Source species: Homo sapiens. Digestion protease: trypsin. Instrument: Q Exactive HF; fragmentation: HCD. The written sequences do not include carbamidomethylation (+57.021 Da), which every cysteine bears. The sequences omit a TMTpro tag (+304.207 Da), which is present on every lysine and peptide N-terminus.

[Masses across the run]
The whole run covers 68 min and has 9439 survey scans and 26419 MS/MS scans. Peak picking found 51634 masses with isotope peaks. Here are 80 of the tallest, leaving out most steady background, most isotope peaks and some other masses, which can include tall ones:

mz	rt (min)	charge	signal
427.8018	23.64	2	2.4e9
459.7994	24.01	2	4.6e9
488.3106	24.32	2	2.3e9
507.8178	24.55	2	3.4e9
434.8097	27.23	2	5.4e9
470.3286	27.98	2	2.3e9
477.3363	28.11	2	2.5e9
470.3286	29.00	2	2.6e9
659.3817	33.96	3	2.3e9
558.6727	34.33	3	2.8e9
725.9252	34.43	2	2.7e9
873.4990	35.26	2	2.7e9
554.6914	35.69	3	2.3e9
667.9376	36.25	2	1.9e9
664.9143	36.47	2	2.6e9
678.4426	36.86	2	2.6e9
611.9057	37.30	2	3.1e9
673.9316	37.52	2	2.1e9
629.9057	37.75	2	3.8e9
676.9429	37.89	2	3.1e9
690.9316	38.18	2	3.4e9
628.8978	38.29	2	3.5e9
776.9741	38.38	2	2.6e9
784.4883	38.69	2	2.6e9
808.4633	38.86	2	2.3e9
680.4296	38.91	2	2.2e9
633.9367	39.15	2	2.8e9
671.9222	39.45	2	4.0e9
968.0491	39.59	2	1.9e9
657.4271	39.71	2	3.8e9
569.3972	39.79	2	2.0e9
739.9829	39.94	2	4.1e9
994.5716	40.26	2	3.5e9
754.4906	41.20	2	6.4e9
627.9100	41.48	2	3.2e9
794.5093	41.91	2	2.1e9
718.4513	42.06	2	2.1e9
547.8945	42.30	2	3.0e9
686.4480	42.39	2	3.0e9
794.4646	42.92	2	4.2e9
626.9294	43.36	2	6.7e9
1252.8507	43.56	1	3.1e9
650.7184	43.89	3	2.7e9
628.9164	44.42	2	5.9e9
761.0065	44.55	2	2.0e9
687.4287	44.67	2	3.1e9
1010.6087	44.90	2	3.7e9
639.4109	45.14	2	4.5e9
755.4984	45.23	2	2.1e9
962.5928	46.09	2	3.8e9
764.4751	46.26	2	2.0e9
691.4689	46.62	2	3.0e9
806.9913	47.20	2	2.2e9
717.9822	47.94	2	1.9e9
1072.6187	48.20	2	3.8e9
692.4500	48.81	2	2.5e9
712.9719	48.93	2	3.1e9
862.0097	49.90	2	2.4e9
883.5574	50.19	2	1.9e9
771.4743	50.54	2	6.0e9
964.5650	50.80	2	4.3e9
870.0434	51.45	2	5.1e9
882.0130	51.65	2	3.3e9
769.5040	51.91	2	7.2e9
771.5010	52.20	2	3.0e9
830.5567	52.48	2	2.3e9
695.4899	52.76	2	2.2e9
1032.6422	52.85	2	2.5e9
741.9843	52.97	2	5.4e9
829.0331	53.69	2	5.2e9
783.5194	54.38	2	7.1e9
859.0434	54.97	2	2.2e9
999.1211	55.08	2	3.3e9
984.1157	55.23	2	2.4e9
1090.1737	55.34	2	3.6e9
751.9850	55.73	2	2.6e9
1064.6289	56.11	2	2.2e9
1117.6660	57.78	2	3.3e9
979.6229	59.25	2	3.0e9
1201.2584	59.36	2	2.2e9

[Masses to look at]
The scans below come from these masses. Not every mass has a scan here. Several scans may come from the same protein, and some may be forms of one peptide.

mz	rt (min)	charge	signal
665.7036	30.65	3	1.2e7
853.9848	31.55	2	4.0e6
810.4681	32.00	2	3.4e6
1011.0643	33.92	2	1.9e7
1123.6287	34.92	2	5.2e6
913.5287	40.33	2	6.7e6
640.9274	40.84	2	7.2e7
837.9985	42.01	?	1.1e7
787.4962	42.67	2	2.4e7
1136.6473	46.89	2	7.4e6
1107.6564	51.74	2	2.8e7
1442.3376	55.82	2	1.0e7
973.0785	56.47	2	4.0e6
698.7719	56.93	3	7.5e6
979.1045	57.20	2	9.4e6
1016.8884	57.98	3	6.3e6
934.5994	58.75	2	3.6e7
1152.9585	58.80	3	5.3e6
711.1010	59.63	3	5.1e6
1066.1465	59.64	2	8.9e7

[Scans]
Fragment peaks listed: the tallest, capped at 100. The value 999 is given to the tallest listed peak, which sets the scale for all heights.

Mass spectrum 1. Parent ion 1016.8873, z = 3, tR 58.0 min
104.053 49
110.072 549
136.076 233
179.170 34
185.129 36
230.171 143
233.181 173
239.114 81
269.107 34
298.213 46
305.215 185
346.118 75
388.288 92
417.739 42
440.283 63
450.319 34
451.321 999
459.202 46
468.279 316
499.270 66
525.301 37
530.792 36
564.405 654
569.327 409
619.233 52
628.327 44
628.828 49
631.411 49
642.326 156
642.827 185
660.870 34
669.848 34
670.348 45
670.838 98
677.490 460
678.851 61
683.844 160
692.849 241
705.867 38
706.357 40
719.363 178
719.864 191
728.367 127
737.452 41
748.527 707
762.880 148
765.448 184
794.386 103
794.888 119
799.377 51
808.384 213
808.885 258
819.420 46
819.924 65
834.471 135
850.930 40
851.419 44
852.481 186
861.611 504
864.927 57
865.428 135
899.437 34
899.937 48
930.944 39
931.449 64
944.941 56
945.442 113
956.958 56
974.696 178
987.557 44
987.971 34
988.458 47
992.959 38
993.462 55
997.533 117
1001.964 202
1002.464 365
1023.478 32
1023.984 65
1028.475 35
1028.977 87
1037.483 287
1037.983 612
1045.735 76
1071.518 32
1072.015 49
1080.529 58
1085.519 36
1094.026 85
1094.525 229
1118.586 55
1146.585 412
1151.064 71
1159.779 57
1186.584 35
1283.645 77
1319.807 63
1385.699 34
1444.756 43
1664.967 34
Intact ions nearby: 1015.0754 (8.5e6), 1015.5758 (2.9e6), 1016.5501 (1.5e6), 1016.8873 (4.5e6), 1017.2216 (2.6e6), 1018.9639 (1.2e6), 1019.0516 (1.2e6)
Peak assignments: 104.053 = imm. M, 110.072 = imm. H, 136.076 = imm. Y, 185.129 = internal-AI, 239.114 = internal-HT, 269.107 = internal-MH, 298.213 = internal-AII, 305.215 = whole tag, 346.118 = internal-CNA, 440.283 = a1, 451.321 = y1, 459.202 = internal-LCNA, 468.279 = b1, 564.405 = y2, 569.327 = b2, 642.326 = b8(2+), 642.827 = b8(2+)+i, 677.490 = y3, 683.844 = b9-H2O(2+), 692.849 = b9(2+), 719.363 = b10-H2O(2+), 719.864 = b10-H2O(2+)+i, 728.367 = b10(2+), 737.452 = a4, 748.527 = y4, 765.448 = b4, 799.377 = b11-H2O(2+), 808.384 = b11(2+), 808.885 = b11(2+)+i, 834.471 = b5-H2O, 852.481 = b5, 861.611 = y5, 864.927 = b12(2+), 865.428 = b12(2+)+i, 944.941 = b13(2+), 945.442 = b13(2+)+i, 974.696 = y6, 992.959 = b14-H2O(2+), 993.462 = b14-H2O(2+)+i, 997.533 = b6-H2O, 1001.964 = b14(2+), 1002.464 = b14(2+)+i, 1028.475 = b15-H2O(2+), 1028.977 = b15-NH3(2+), 1037.483 = b15(2+), 1037.983 = b15(2+)+i, 1045.735 = y7, 1085.519 = b16-NH3(2+), 1094.026 = b16(2+), 1094.525 = b16(2+)+i, 1118.586 = a7, 1146.585 = b7, 1159.779 = y8, 1283.645 = b8, 1319.807 = y9
Candidates:
1) YTPVSYMHTACLCNAIIALLK selected as M+1 | 99%
From: Integrator complex subunit 7 (INTS7, Q9NVH2)

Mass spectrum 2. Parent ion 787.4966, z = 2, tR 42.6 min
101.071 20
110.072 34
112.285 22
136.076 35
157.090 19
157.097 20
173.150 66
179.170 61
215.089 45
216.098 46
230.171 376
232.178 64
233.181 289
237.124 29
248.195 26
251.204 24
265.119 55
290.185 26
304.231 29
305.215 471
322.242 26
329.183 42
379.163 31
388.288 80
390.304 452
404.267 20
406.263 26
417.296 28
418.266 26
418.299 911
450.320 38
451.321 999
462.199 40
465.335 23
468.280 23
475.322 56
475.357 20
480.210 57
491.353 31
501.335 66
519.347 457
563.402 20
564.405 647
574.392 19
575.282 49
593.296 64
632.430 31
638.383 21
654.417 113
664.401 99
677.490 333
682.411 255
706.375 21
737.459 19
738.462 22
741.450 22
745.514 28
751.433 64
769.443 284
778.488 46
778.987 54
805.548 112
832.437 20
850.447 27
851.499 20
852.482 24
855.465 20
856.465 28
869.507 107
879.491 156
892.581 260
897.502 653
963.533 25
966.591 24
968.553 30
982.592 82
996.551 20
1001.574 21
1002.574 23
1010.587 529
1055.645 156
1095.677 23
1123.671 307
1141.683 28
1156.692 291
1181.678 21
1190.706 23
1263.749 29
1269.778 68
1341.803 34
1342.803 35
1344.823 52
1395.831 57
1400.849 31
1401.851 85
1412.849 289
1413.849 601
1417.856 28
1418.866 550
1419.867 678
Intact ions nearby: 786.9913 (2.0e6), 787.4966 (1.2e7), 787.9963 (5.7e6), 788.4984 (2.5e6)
Peak assignments: 101.071 = imm. Q, 136.076 = imm. Y, 216.098 = internal-SQ, 237.124 = internal-TY-CO, 265.119 = internal-TY, 305.215 = whole tag, 329.183 = internal-SQI, 379.163 = internal-YSQ, 390.304 = a1, 418.299 = b1, 451.321 = y1, 480.210 = internal-TYSQ, 491.353 = a2, 501.335 = b2-H2O, 519.347 = b2, 564.405 = y2, 654.417 = a3, 664.401 = b3-H2O, 677.490 = y3, 682.411 = b3, 741.450 = a4, 751.433 = b4-H2O, 769.443 = b4, 778.488 = precursor-H2O(2+), 778.987 = precursor-NH3(2+), 805.548 = y4, 869.507 = a5, 879.491 = b5-H2O, 892.581 = y5, 897.502 = b5, 982.592 = a6, 1010.587 = b6, 1055.645 = y6, 1095.677 = a7, 1123.671 = b7, 1156.692 = y7
Candidates:
1) ITYSQIIK | 99%
From: Rab proteins geranylgeranyltransferase component A 1 (CHM, P24386)

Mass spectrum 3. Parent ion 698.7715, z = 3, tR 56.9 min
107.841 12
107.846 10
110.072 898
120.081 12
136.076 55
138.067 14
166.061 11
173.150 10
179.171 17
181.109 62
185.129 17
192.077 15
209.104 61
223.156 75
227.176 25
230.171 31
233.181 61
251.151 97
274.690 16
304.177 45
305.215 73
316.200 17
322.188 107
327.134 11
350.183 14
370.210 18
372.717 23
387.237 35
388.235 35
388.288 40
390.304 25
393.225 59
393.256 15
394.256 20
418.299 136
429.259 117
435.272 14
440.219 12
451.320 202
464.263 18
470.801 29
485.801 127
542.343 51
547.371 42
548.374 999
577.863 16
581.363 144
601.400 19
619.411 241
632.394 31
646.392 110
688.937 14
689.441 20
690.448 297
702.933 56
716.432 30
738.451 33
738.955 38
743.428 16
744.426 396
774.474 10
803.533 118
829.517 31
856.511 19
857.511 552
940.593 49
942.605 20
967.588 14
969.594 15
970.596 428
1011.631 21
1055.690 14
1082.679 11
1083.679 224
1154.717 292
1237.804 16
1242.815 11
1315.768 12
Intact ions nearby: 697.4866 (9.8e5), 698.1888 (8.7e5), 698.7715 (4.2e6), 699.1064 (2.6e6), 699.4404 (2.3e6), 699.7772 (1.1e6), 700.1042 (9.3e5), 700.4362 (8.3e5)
Peak assignments: 110.072 = imm. H, 136.076 = imm. Y, 181.109 = internal-AH-CO, 185.129 = internal-LA, 209.104 = internal-AH, 223.156 = internal-HL-CO, 227.176 = internal-IL, 251.151 = internal-HL, 274.690 = y2(2+), 305.215 = whole tag, 322.188 = internal-LAH, 327.134 = internal-YY, 390.304 = a1, 393.225 = internal-AHLA, 418.299 = b1, 435.272 = internal-LLAH, 440.219 = internal-YYI, 451.320 = y1, 470.801 = y6(2+), 548.374 = y2, 581.363 = b2, 601.400 = y3-H2O, 619.411 = y3, 646.392 = b8(2+), 690.448 = y4, 702.933 = b9(2+), 716.432 = a3, 738.451 = b10(2+), 738.955 = b10(2+)+i, 744.426 = b3, 803.533 = y5, 829.517 = a4, 857.511 = b4, 940.593 = y6, 942.605 = a5, 970.596 = b5, 1011.631 = y7, 1055.690 = a6, 1083.679 = b6, 1154.717 = b7, 1237.804 = y9
Candidates:
1) LYYILLAHLAAPK | 99%
From: AP-5 complex subunit beta-1 (AP5B1, Q2VPB7)

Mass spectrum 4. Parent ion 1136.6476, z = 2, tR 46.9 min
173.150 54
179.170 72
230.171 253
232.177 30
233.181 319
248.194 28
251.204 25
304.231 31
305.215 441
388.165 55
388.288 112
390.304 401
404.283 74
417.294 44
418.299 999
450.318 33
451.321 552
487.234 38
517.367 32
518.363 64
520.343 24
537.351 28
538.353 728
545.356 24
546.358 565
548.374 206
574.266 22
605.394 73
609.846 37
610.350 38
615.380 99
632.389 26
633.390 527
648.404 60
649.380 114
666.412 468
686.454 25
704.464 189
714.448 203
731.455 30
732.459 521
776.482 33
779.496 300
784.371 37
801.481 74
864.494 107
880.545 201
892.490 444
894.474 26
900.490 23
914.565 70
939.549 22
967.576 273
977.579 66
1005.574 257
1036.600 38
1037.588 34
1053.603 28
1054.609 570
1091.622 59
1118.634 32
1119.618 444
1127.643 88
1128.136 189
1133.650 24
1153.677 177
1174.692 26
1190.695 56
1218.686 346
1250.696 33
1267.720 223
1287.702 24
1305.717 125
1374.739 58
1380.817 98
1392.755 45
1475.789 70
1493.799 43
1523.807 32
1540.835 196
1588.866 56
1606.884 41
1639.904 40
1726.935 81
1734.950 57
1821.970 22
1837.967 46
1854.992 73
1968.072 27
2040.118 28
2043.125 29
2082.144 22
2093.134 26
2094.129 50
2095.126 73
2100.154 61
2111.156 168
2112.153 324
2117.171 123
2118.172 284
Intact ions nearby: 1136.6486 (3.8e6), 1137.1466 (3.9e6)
Peak assignments: 305.215 = whole tag, 388.165 = internal-CLN, 390.304 = a1, 418.299 = b1, 451.321 = y1, 487.234 = internal-VCLN, 518.363 = a2, 520.343 = y2-H2O, 538.353 = y2, 546.358 = b2, 605.394 = a3, 615.380 = b3-H2O, 633.390 = b3, 648.404 = y3-H2O, 649.380 = y3-NH3, 666.412 = y3, 704.464 = a4, 714.448 = b4-H2O, 732.459 = b4, 779.496 = y4, 864.494 = a5, 880.545 = y5, 892.490 = b5, 967.576 = y6, 977.579 = a6, 1005.574 = b6, 1036.600 = y7-H2O, 1037.588 = y7-NH3, 1054.609 = y7, 1091.622 = a7, 1119.618 = b7, 1127.643 = precursor-H2O(2+), 1128.136 = precursor-NH3(2+), 1153.677 = y8, 1190.695 = a8, 1218.686 = b8, 1250.696 = y9-NH3, 1267.720 = y9, 1287.702 = b9-H2O, 1305.717 = b9, 1374.739 = b10-H2O, 1380.817 = y10, 1392.755 = b10, 1475.789 = b11-H2O, 1493.799 = b11, 1523.807 = y11-NH3, 1540.835 = y11, 1588.866 = b12-H2O, 1606.884 = b12, 1639.904 = y12, 1726.935 = y13, 1734.950 = b13, 1821.970 = b14, 1837.967 = y14-NH3, 1854.992 = y14
Candidates:
1) IQSVCLNVSSTLQSK | 99%
From: Integrator complex subunit 7 (INTS7, Q9NVH2)

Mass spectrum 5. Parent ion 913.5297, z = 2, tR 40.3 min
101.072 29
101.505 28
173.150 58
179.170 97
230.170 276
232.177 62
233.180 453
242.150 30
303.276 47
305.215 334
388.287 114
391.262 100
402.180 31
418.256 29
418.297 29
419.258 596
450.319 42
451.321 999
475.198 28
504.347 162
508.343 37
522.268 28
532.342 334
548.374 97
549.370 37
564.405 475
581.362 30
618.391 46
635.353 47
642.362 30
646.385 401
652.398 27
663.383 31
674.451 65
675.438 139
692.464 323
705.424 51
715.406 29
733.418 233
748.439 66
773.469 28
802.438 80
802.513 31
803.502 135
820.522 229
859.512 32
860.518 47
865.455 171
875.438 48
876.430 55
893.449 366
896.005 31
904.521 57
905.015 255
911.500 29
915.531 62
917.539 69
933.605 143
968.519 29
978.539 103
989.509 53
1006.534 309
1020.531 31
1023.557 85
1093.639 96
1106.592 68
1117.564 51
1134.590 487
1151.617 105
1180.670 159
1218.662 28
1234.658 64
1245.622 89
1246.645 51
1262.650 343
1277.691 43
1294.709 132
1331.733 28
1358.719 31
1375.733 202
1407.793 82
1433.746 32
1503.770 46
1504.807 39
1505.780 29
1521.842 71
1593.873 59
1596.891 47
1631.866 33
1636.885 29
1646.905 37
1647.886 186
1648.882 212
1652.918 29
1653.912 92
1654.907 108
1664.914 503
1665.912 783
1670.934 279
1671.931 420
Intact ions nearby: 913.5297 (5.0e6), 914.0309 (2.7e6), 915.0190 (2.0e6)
Peak assignments: 101.072 = imm. Q, 242.150 = internal-LQ, 305.215 = whole tag, 391.262 = a1, 402.180 = internal-CLQ, 419.258 = b1, 451.321 = y1, 475.198 = internal-LNSC, 504.347 = a2, 532.342 = b2, 564.405 = y2, 618.391 = a3, 646.385 = b3, 674.451 = y3-H2O, 675.438 = y3-NH3, 692.464 = y3, 705.424 = a4, 715.406 = b4-H2O, 733.418 = b4, 802.513 = y4-H2O, 803.502 = y4-NH3, 820.522 = y4, 865.455 = a5, 875.438 = b5-H2O, 893.449 = b5, 904.521 = precursor-H2O(2+), 905.015 = precursor-NH3(2+), 933.605 = y5, 978.539 = a6, 989.509 = b6-NH3, 1006.534 = b6, 1093.639 = y6, 1106.592 = a7, 1117.564 = b7-NH3, 1134.590 = b7, 1180.670 = y7, 1234.658 = a8, 1245.622 = b8-NH3, 1262.650 = b8, 1277.691 = y8-NH3, 1294.709 = y8, 1358.719 = b9-NH3, 1375.733 = b9, 1407.793 = y9
Candidates:
1) NLNSCLQQLK | 99%
From: Golgin subfamily A member 3 (GOLGA3, Q08378)

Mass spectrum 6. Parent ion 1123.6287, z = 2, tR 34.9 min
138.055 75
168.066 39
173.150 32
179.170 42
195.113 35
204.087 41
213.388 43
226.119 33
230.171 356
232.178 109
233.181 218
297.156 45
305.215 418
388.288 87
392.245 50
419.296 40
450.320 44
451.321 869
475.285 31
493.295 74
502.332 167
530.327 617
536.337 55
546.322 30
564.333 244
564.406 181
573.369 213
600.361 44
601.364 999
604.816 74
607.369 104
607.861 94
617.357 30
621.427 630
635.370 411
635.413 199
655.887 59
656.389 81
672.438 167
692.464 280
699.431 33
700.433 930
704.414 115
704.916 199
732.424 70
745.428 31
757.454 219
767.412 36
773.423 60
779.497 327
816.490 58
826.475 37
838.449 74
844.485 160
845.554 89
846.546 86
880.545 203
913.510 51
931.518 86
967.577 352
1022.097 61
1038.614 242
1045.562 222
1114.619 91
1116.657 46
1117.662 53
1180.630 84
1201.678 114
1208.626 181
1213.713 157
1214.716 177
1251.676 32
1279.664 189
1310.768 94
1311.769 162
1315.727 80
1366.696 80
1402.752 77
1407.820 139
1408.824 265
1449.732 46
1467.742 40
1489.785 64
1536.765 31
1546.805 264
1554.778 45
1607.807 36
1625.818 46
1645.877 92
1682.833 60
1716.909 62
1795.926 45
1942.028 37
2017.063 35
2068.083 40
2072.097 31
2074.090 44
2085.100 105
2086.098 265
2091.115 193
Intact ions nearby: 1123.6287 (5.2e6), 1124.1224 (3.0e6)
Peak assignments: 305.215 = whole tag, 451.321 = y1, 502.332 = a2, 530.327 = b2, 564.406 = y2, 573.369 = a3, 601.364 = b3, 621.427 = y3, 672.438 = a4, 692.464 = y4, 700.433 = b4, 757.454 = b5, 779.497 = y5, 816.490 = a6, 826.475 = b6-H2O, 844.485 = b6, 880.545 = y6, 913.510 = b7-H2O, 931.518 = b7, 967.577 = y7, 1038.614 = y8, 1045.562 = b8, 1114.619 = precursor-H2O(2+), 1180.630 = a9, 1201.678 = y9, 1208.626 = b9, 1251.676 = a10, 1279.664 = b10, 1315.727 = y10, 1366.696 = b11, 1402.752 = y11, 1449.732 = b12-H2O, 1467.742 = b12, 1489.785 = y12, 1536.765 = b13-H2O, 1546.805 = y13, 1554.778 = b13, 1607.807 = b14-H2O, 1625.818 = b14, 1645.877 = y14, 1682.833 = b15, 1716.909 = y15, 1795.926 = b16
Candidates:
1) PQAVGSSNYASTSAGLK | 90%
From: BRISC complex subunit Abraxas 2 (ABRAXAS2, Q15018)

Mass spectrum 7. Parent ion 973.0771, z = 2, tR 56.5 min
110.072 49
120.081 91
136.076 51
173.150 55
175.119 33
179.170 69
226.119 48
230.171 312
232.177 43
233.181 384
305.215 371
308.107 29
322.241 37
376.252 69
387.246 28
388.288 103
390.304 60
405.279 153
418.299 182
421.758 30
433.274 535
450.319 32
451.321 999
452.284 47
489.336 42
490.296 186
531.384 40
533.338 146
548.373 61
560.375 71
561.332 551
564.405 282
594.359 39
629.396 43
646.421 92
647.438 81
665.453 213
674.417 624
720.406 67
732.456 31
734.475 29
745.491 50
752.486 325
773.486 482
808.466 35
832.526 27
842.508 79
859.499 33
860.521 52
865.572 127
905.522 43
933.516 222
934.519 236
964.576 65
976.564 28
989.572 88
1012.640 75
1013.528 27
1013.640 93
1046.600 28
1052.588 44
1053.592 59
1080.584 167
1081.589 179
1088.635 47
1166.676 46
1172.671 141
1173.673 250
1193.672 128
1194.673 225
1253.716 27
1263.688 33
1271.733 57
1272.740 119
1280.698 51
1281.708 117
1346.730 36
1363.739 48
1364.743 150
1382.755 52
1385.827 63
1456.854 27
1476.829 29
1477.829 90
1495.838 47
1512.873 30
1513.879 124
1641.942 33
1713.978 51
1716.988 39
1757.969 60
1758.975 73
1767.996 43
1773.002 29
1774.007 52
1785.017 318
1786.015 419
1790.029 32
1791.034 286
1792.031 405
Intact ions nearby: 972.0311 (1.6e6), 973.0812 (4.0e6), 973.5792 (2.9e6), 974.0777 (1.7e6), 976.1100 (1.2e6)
Peak assignments: 120.081 = imm. F, 305.215 = whole tag, 308.107 = internal-CF, 405.279 = a1, 433.274 = b1, 451.321 = y1, 490.296 = b2, 533.338 = a3, 561.332 = b3, 564.405 = y2, 646.421 = a4, 647.438 = y3-H2O, 665.453 = y3, 674.417 = b4, 734.475 = y4-H2O, 745.491 = a5, 752.486 = y4, 773.486 = b5, 865.572 = y5, 905.522 = a6, 933.516 = b6, 934.519 = b6+i, 1012.640 = y6, 1013.640 = y6+i, 1052.588 = a7, 1080.584 = b7, 1081.589 = b7+i, 1172.671 = y7, 1193.672 = b8, 1253.716 = y8-H2O, 1271.733 = y8, 1280.698 = b9, 1363.739 = b10-H2O, 1476.829 = b11-H2O, 1512.873 = y11
Candidates:
1) QGALVCFLSTIK | 99%
From: HEAT repeat-containing protein 6 (HEATR6, Q6AI08)

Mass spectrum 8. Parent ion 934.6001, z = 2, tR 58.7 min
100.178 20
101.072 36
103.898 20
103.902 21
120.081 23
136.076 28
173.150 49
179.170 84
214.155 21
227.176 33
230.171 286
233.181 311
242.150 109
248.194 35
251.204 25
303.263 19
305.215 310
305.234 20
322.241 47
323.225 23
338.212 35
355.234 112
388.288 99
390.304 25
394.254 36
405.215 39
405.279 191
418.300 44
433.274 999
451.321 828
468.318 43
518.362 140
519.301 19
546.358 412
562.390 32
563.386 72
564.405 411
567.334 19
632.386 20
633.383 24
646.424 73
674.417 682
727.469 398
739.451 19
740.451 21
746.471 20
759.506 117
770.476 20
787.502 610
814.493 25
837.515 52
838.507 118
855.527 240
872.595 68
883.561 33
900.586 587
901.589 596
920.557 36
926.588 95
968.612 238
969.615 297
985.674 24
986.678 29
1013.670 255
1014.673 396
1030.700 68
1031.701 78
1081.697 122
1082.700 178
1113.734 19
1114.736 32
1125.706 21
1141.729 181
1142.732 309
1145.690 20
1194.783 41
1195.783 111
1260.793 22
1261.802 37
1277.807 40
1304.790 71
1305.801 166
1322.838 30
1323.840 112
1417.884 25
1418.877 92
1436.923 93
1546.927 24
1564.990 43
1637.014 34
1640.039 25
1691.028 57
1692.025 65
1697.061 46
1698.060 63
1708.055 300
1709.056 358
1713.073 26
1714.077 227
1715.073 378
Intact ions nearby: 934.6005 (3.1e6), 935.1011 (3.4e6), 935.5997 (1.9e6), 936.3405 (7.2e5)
Peak assignments: 101.072 = imm. Q, 136.076 = imm. Y, 214.155 = internal-IQ-CO, 227.176 = internal-LL, 242.150 = internal-IQ, 305.215 = whole tag, 355.234 = internal-IQL, 405.215 = internal-LQY, 405.279 = a1, 433.274 = b1, 451.321 = y1, 468.318 = internal-IQLL, 518.362 = a2, 546.358 = b2, 564.405 = y2, 646.424 = a3, 674.417 = b3, 727.469 = y3, 759.506 = a4, 770.476 = b4-NH3, 787.502 = b4, 837.515 = y4-H2O, 838.507 = y4-NH3, 855.527 = y4, 872.595 = a5, 883.561 = b5-NH3, 900.586 = b5, 901.589 = b5+i, 968.612 = y5, 985.674 = a6, 986.678 = a6+i, 1013.670 = b6, 1081.697 = y6, 1113.734 = a7, 1141.729 = b7, 1194.783 = y7, 1304.790 = b8, 1322.838 = y8, 1417.884 = b9
Candidates:
1) QIQLLLQYLK | 99%
From: Integrator complex subunit 7 (INTS7, Q9NVH2)

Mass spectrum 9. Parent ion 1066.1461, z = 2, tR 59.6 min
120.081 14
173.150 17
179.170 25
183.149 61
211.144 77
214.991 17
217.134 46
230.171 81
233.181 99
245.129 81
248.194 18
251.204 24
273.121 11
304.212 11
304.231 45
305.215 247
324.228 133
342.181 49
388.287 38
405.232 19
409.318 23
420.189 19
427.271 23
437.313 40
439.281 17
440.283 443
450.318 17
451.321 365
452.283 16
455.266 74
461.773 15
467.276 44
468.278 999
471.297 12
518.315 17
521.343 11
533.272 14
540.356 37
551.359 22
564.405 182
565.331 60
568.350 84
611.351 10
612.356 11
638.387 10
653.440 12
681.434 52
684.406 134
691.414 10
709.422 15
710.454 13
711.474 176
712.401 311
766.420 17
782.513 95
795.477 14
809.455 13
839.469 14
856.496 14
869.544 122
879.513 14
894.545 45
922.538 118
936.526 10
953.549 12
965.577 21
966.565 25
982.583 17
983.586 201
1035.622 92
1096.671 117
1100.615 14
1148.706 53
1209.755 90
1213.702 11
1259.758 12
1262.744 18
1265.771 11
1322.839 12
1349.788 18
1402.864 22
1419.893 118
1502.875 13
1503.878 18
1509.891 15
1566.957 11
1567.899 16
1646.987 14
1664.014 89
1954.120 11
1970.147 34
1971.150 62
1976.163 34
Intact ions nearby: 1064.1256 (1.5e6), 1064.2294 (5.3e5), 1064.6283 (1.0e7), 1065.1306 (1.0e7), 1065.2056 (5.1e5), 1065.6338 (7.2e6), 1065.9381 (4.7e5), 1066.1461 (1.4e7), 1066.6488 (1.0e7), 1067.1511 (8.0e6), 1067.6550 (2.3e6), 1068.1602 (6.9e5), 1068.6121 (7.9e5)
Peak assignments: 120.081 = imm. F, 183.149 = internal-PI-CO, 211.144 = internal-PI, 217.134 = internal-PF-CO, 245.129 = internal-PF, 273.121 = internal-NSA, 305.215 = whole tag, 324.228 = internal-PIL, 342.181 = internal-PFP, 420.189 = internal-NSAF, 437.313 = internal-PILI, 440.283 = a1, 451.321 = y1, 455.266 = internal-PFPI, 468.278 = b1, 471.297 = internal-FPIL, 551.359 = internal-PILIN, 564.405 = y2, 565.331 = b2, 568.350 = internal-PFPIL, 638.387 = internal-PILINS, 681.434 = internal-PFPILI, 684.406 = a3, 710.454 = y10(2+), 711.474 = y3, 712.401 = b3, 782.513 = y4, 809.455 = b4, 869.544 = y5, 894.545 = a5, 922.538 = b5, 965.577 = y6-H2O, 966.565 = y6-NH3, 983.586 = y6, 1035.622 = b6, 1096.671 = y7, 1148.706 = b7, 1209.755 = y8, 1262.744 = b8, 1322.839 = y9, 1349.788 = b9, 1402.864 = y10-NH3, 1419.893 = y10, 1566.957 = y11, 1567.899 = b11, 1646.987 = y12-NH3, 1664.014 = y12
Candidates:
1) YPFPILINSAFLK | 99%
From: Integrator complex subunit 7 (INTS7, Q9NVH2)

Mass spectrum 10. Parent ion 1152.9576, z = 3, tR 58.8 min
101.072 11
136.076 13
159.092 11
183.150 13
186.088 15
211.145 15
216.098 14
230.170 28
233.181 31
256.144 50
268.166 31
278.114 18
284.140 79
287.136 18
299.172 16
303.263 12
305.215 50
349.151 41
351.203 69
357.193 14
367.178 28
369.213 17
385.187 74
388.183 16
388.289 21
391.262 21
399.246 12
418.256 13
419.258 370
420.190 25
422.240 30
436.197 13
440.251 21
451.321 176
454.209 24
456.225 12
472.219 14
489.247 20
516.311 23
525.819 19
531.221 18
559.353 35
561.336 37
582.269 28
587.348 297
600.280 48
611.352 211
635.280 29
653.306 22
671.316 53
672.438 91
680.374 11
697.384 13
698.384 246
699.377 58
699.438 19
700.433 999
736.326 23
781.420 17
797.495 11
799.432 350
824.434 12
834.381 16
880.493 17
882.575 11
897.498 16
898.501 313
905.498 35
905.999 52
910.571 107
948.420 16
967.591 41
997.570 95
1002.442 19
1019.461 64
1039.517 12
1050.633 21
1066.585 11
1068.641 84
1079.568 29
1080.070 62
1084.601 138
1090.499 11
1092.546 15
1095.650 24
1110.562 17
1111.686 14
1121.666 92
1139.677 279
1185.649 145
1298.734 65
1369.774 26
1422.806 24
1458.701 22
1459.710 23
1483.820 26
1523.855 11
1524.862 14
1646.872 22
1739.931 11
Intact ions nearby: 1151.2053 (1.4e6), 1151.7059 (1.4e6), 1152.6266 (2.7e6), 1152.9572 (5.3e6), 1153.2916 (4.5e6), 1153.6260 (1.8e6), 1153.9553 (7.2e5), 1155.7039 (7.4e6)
Peak assignments: 101.072 = imm. Q, 136.076 = imm. Y, 159.092 = imm. W, 183.150 = internal-LP-CO, 186.088 = internal-NA, 211.145 = internal-LP, 216.098 = internal-SQ, 256.144 = internal-PW-CO, 268.166 = internal-PLG, 278.114 = internal-YN, 284.140 = internal-PW, 287.136 = internal-SQA, 299.172 = internal-NAL, 305.215 = whole tag, 349.151 = internal-AYN, 367.178 = internal-PWT-H2O, 369.213 = internal-PLGT, 385.187 = internal-PWT, 388.183 = internal-TSQA, 391.262 = a1, 419.258 = b1, 420.190 = internal-AYNA, 440.251 = internal-PLGTA, 451.321 = y1, 456.225 = internal-TAPW, 472.219 = internal-PWTS, 516.311 = b2, 559.353 = a3, 587.348 = b3, 600.280 = internal-PWTSQ, 611.352 = y2, 671.316 = internal-PWTSQA, 672.438 = a4, 680.374 = y3-H2O, 698.384 = y3, 700.433 = b4, 781.420 = y4-H2O, 799.432 = y4, 880.493 = y5-H2O, 882.575 = a6, 898.501 = y5, 910.571 = b6, 967.591 = b7, 997.570 = y6, 1050.633 = b8-H2O, 1066.585 = y7-H2O, 1068.641 = b8, 1084.601 = y7, 1110.562 = y17(2+), 1111.686 = a9, 1121.666 = b9-H2O, 1139.677 = b9, 1185.649 = y8, 1298.734 = y9, 1369.774 = y10, 1422.806 = b11, 1483.820 = y11, 1523.855 = b12, 1524.862 = b12+i, 1646.872 = y12
Candidates:
1) NPALPLGTAPWTSQAYNALTSVVTSCK selected as M+1 | 98%
From: HEAT repeat-containing protein 6 (HEATR6, Q6AI08)

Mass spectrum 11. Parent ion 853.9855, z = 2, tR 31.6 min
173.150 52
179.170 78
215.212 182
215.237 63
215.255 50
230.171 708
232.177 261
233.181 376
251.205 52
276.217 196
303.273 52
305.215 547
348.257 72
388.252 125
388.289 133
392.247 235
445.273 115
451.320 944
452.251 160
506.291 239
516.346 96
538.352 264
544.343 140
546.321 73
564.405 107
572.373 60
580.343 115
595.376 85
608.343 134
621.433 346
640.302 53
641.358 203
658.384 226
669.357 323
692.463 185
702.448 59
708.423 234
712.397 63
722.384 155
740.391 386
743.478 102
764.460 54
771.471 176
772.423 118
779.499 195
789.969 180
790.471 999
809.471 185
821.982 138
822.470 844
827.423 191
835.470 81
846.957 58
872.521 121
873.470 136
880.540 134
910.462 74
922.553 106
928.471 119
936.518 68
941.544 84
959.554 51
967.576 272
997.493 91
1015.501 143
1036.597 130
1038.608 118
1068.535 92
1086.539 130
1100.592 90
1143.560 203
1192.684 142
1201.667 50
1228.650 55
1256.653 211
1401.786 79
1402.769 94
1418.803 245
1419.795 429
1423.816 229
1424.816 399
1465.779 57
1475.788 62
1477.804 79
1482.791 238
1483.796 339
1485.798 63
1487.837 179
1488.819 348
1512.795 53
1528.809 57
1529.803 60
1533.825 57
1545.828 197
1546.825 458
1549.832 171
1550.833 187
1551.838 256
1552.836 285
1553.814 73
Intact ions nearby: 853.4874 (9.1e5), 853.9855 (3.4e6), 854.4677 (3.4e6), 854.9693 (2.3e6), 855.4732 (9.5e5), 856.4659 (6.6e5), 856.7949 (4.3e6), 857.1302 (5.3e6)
Relative to scan 6, the neutral mass is about 539.29 Da lighter. The peaks in common include scan 6's y1, y2, y4, y5, y6, y7, y8 and y9. Moved by the same mass: that scan's b10 to 740.391 (b4 here), b11 to 827.423 (b5 here), b12 to 928.471 (b6 here), b13 to 1015.501 (b7 here), b14 to 1086.539 (b8 here).
Peak assignments: 305.215 = whole tag, 392.247 = b1, 451.320 = y1, 506.291 = b2, 564.405 = y2, 641.358 = a3, 669.357 = b3, 692.463 = y4, 712.397 = a4, 722.384 = b4-H2O, 740.391 = b4, 779.499 = y5, 827.423 = b5, 880.540 = y6, 910.462 = b6-H2O, 928.471 = b6, 967.576 = y7, 997.493 = b7-H2O, 1015.501 = b7, 1038.608 = y8, 1068.535 = b8-H2O, 1086.539 = b8, 1143.560 = b9, 1201.667 = y9, 1228.650 = a10, 1256.653 = b10
Candidates:
1) SNYASTSAGLK | 99%
From: BRISC complex subunit Abraxas 2 (ABRAXAS2, Q15018)

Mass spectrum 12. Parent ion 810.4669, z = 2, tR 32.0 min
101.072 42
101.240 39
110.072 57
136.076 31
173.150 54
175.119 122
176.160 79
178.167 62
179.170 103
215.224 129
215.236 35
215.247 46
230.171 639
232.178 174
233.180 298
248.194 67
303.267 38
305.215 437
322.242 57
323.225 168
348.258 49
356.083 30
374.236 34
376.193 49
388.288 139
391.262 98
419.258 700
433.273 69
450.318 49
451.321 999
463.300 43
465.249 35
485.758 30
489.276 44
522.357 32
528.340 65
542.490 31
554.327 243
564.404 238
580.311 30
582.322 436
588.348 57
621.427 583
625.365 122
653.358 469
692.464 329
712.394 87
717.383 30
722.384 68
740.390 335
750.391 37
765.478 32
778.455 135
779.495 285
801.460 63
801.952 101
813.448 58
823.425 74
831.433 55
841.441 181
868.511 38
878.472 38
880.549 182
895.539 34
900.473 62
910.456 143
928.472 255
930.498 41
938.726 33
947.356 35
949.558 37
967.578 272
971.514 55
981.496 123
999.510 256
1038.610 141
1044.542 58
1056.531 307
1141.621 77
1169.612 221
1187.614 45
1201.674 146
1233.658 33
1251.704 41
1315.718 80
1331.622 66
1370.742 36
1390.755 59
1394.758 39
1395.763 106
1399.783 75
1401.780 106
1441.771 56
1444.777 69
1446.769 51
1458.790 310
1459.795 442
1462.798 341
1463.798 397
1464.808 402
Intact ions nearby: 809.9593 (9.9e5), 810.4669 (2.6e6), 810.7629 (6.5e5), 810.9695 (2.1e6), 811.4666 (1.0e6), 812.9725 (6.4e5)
Relative to scan 11, the neutral mass is about 87.04 Da lighter. The peaks in common include that scan's y1, y2, y4, y5, y6, y7, y8 and y9. Shifted by that mass: that scan's b2 to 419.258 (b1 here), b3 to 582.322 (b2 here), b4 to 653.358 (b3 here), b5 to 740.390 (b4 here), b6 to 841.441 (b5 here).
Peak assignments: 136.076 = imm. Y, 305.215 = whole tag, 391.262 = a1, 419.258 = b1, 451.321 = y1, 554.327 = a2, 564.404 = y2, 582.322 = b2, 621.427 = y3, 625.365 = a3, 653.358 = b3, 692.464 = y4, 712.394 = a4, 722.384 = b4-H2O, 740.390 = b4, 779.495 = y5, 801.460 = precursor-H2O(2+), 801.952 = precursor-NH3(2+), 813.448 = a5, 823.425 = b5-H2O, 841.441 = b5, 880.549 = y6, 900.473 = a6, 910.456 = b6-H2O, 928.472 = b6, 949.558 = y7-H2O, 967.578 = y7, 971.514 = a7, 981.496 = b7-H2O, 999.510 = b7, 1038.610 = y8, 1056.531 = b8, 1141.621 = a9, 1169.612 = b9, 1201.674 = y9
Candidates:
1) NYASTSAGLK | 99%
From: BRISC complex subunit Abraxas 2 (ABRAXAS2, Q15018)

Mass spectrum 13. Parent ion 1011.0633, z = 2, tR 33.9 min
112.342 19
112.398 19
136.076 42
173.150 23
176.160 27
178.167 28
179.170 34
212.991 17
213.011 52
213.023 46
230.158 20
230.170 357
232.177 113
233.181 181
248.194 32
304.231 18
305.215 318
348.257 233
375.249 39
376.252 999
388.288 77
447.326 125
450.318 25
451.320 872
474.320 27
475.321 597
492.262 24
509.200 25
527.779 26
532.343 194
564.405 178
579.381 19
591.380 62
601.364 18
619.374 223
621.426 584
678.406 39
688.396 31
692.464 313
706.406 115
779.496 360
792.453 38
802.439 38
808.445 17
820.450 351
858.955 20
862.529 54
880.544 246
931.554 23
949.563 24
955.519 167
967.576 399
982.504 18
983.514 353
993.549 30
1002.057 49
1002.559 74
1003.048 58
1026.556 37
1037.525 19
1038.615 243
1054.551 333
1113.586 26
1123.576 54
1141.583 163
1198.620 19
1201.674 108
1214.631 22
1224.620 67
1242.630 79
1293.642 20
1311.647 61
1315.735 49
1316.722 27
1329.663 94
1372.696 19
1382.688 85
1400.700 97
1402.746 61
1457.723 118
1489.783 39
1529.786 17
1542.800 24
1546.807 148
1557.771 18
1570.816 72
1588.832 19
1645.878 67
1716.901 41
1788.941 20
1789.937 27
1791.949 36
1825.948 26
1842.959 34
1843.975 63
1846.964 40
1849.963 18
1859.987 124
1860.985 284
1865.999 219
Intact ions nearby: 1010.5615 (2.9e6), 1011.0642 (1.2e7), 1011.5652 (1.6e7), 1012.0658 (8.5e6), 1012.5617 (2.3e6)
Relative to scan 6, this peptide measures about 225.13 Da lighter. Shared peaks include that scan's y6, y7, y8, y9, y11, y12, y13 and y14. Shifted by that mass: scan 6's b8 to 820.450 (b6 here), b9 to 983.514 (b7 here), b10 to 1054.551 (b8 here), b11 to 1141.583 (b9 here), b12 to 1242.630 (b10 here).
Peak assignments: 136.076 = imm. Y, 305.215 = whole tag, 348.257 = a1, 376.252 = b1, 447.326 = a2, 451.320 = y1, 475.321 = b2, 532.343 = b3, 564.405 = y2, 591.380 = a4, 601.364 = b4-H2O, 619.374 = b4, 621.426 = y3, 688.396 = b5-H2O, 692.464 = y4, 706.406 = b5, 779.496 = y5, 792.453 = a6, 802.439 = b6-H2O, 820.450 = b6, 862.529 = y6-H2O, 880.544 = y6, 949.563 = y7-H2O, 955.519 = a7, 967.576 = y7, 983.514 = b7, 1002.057 = precursor-H2O(2+), 1002.559 = precursor-NH3(2+), 1026.556 = a8, 1037.525 = b8-NH3, 1038.615 = y8, 1054.551 = b8, 1113.586 = a9, 1123.576 = b9-H2O, 1141.583 = b9, 1201.674 = y9, 1214.631 = a10, 1224.620 = b10-H2O, 1242.630 = b10, 1311.647 = b11-H2O, 1329.663 = b11, 1372.696 = a12, 1382.688 = b12-H2O, 1400.700 = b12, 1402.746 = y11, 1457.723 = b13, 1489.783 = y12, 1529.786 = y13-NH3, 1546.807 = y13, 1570.816 = b14, 1645.878 = y14
Candidates:
1) AVGSSNYASTSAGLK | 99%
From: BRISC complex subunit Abraxas 2 (ABRAXAS2, Q15018)

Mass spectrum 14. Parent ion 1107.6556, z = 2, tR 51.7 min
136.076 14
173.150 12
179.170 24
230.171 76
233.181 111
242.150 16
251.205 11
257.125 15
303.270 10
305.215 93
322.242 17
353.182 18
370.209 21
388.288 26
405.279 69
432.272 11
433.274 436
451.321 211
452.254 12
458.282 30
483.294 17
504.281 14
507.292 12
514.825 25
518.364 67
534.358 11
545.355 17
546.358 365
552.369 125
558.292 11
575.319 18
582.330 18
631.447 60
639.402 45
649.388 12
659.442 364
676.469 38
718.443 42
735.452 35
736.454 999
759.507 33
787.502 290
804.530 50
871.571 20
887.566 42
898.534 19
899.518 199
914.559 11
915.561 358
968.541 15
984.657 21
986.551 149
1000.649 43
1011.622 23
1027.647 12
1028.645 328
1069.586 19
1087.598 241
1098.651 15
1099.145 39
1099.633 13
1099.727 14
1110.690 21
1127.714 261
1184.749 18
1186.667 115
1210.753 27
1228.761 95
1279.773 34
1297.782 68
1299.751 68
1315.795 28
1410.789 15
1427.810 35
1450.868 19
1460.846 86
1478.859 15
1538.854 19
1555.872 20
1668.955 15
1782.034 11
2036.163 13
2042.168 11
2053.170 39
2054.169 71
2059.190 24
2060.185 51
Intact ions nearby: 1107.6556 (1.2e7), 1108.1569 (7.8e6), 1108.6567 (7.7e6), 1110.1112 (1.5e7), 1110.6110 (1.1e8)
Peak assignments: 136.076 = imm. Y, 242.150 = internal-LQ, 257.125 = internal-QQ, 305.215 = whole tag, 370.209 = internal-LQQ, 405.279 = a1, 433.274 = b1, 451.321 = y1, 483.294 = internal-LLQQ, 518.364 = a2, 534.358 = y2-H2O, 546.358 = b2, 552.369 = y2, 631.447 = a3, 639.402 = y3, 659.442 = b3, 718.443 = y4-H2O, 736.454 = y4, 759.507 = a4, 787.502 = b4, 887.566 = a5, 898.534 = b5-NH3, 899.518 = y5, 915.561 = b5, 968.541 = y6-H2O, 986.551 = y6, 1000.649 = a6, 1011.622 = b6-NH3, 1028.645 = b6, 1069.586 = y7-H2O, 1087.598 = y7, 1098.651 = precursor-H2O(2+), 1099.145 = precursor-NH3(2+), 1110.690 = b7-NH3, 1127.714 = b7, 1186.667 = y8, 1210.753 = b8-H2O, 1228.761 = b8, 1297.782 = b9-H2O, 1299.751 = y9, 1315.795 = b9, 1410.789 = y10-NH3, 1427.810 = y10, 1450.868 = a10, 1460.846 = b10-H2O, 1478.859 = b10, 1538.854 = y11-NH3, 1555.872 = y11, 1668.955 = y12, 1782.034 = y13
Candidates:
1) QLLQQLVTSYPSTK | 99%
From: Integrator complex subunit 7 (INTS7, Q9NVH2)

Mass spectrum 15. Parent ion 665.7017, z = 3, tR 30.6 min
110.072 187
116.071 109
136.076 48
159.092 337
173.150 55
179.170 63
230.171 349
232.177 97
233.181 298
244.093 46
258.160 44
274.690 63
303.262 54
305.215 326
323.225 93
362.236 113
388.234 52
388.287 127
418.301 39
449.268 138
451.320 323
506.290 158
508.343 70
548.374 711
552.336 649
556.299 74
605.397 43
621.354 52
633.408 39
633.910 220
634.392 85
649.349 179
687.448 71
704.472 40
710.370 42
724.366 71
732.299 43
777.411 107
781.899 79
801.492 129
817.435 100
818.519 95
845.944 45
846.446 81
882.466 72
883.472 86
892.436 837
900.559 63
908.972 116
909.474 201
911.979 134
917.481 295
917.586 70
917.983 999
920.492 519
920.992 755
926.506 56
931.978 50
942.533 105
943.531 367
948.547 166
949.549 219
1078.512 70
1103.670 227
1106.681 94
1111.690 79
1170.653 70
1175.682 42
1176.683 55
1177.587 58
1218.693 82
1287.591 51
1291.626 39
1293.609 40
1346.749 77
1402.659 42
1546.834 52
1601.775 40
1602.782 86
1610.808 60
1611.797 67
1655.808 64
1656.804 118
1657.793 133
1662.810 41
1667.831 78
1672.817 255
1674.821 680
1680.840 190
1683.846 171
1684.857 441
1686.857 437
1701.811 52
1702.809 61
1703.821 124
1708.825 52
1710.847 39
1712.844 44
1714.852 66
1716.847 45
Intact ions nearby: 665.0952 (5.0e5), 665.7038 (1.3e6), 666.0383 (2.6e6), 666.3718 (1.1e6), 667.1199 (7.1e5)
Peak assignments: 159.092 = imm. W, 274.690 = y2(2+), 305.215 = whole tag, 362.236 = b1, 449.268 = b2, 451.320 = y1, 506.290 = b3, 548.374 = y2, 552.336 = y6(2+), 556.299 = internal-WVNR, 621.354 = a4, 649.349 = b4, 687.448 = y3-NH3, 704.472 = y3, 724.366 = b10(2+), 777.411 = b5, 801.492 = y4-NH3, 817.435 = y11(2+), 818.519 = y4, 892.436 = b6, 900.559 = y5-NH3, 917.586 = y5, 1078.512 = b7, 1103.670 = y6, 1177.587 = b8, 1218.693 = y7, 1291.626 = b9, 1346.749 = y8, 1546.834 = y10
Candidates:
1) GSGE[Methyl]QDWVNRPK | 90%
From: Interferon regulatory factor 2-binding protein 2 (IRF2BP2, Q7Z5L9)

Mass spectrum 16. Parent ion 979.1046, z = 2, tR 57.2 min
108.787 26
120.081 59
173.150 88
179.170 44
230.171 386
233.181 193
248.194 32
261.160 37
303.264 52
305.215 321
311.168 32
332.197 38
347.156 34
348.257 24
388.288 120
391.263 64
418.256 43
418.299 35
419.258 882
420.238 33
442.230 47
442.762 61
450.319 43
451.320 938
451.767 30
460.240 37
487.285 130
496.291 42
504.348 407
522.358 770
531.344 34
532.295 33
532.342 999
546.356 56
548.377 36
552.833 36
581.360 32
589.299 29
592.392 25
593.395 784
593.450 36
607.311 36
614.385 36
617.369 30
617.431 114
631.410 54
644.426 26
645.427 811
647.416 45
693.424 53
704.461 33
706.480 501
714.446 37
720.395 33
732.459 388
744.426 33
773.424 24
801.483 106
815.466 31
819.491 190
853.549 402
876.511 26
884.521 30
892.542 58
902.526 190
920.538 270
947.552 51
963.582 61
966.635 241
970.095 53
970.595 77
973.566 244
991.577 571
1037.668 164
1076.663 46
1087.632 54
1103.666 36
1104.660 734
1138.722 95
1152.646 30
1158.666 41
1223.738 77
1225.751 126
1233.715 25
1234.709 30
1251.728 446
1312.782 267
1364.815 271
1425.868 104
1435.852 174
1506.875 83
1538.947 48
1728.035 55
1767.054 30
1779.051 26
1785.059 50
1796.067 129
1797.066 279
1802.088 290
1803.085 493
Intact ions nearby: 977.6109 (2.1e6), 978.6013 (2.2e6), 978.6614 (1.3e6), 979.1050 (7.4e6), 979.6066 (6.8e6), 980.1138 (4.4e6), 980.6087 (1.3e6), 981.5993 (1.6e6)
Peak assignments: 120.081 = imm. F, 261.160 = internal-LF, 305.215 = whole tag, 332.197 = internal-ALF, 347.156 = internal-SSTA, 391.263 = a1, 419.258 = b1, 451.320 = y1, 504.348 = a2, 522.358 = y2, 532.342 = b2, 593.395 = y3, 617.431 = a3, 645.427 = b3, 704.461 = a4, 706.480 = y4, 714.446 = b4-H2O, 732.459 = b4, 801.483 = b5-H2O, 819.491 = b5, 853.549 = y5, 892.542 = a6, 902.526 = b6-H2O, 920.538 = b6, 963.582 = a7, 966.635 = y6, 970.095 = precursor-H2O(2+), 970.595 = precursor-NH3(2+), 973.566 = b7-H2O, 991.577 = b7, 1037.668 = y7, 1076.663 = a8, 1087.632 = b8-NH3, 1104.660 = b8, 1138.722 = y8, 1223.738 = a9, 1225.751 = y9, 1233.715 = b9-H2O, 1234.709 = b9-NH3, 1251.728 = b9, 1312.782 = y10, 1364.815 = b10, 1425.868 = y11, 1435.852 = b11, 1506.875 = b12, 1538.947 = y12
Candidates:
1) NIISSTALFLAAK | 99%
From: Cyclin-T2 (CCNT2, O60583)

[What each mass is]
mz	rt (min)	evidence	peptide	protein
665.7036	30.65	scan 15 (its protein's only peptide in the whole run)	GSGE[Methyl]QDWVNRPK	IRF2BP2 (rests on one peptide)
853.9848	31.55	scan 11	SNYASTSAGLK	ABRAXAS2
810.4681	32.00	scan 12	NYASTSAGLK	ABRAXAS2
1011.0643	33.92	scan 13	AVGSSNYASTSAGLK	ABRAXAS2
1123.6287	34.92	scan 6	PQAVGSSNYASTSAGLK	ABRAXAS2
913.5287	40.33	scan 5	NLNSCLQQLK	GOLGA3
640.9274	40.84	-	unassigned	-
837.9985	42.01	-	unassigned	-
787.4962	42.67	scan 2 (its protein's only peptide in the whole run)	ITYSQIIK	CHM (rests on one peptide)
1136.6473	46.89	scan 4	IQSVCLNVSSTLQSK	INTS7
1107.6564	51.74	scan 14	QLLQQLVTSYPSTK	INTS7
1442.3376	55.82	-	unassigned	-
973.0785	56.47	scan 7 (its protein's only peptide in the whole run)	QGALVCFLSTIK	HEATR6 (rests on one peptide)
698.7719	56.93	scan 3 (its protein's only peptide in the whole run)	LYYILLAHLAAPK	AP5B1 (rests on one peptide)
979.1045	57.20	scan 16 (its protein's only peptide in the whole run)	NIISSTALFLAAK	CCNT2 (rests on one peptide)
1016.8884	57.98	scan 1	YTPVSYMHTACLCNAIIALLK selected as M+1	INTS7
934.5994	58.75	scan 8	QIQLLLQYLK	INTS7
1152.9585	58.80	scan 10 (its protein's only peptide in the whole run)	NPALPLGTAPWTSQAYNALTSVVTSCK selected as M+1	HEATR6 (rests on one peptide)
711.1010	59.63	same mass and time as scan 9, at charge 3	YPFPILINSAFLK	INTS7
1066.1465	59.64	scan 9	YPFPILINSAFLK	INTS7

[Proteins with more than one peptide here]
- Scans 1, 4, 8, 9 and 14: 5 peptides of Integrator complex subunit 7 (INTS7, Q9NVH2). These scans cover residues 55-67, 216-229, 252-261, 766-786 and 847-861 of its 962 residues.
- Scans 6, 11, 12 and 13: 4 peptides of BRISC complex subunit Abraxas 2 (ABRAXAS2, Q15018). These scans cover residues 334-350 of its 415 residues.
- Scans 7 and 10: 2 peptides of HEAT repeat-containing protein 6 (HEATR6, Q6AI08). These scans cover residues 421-432 and 986-1012 of its 1181 residues.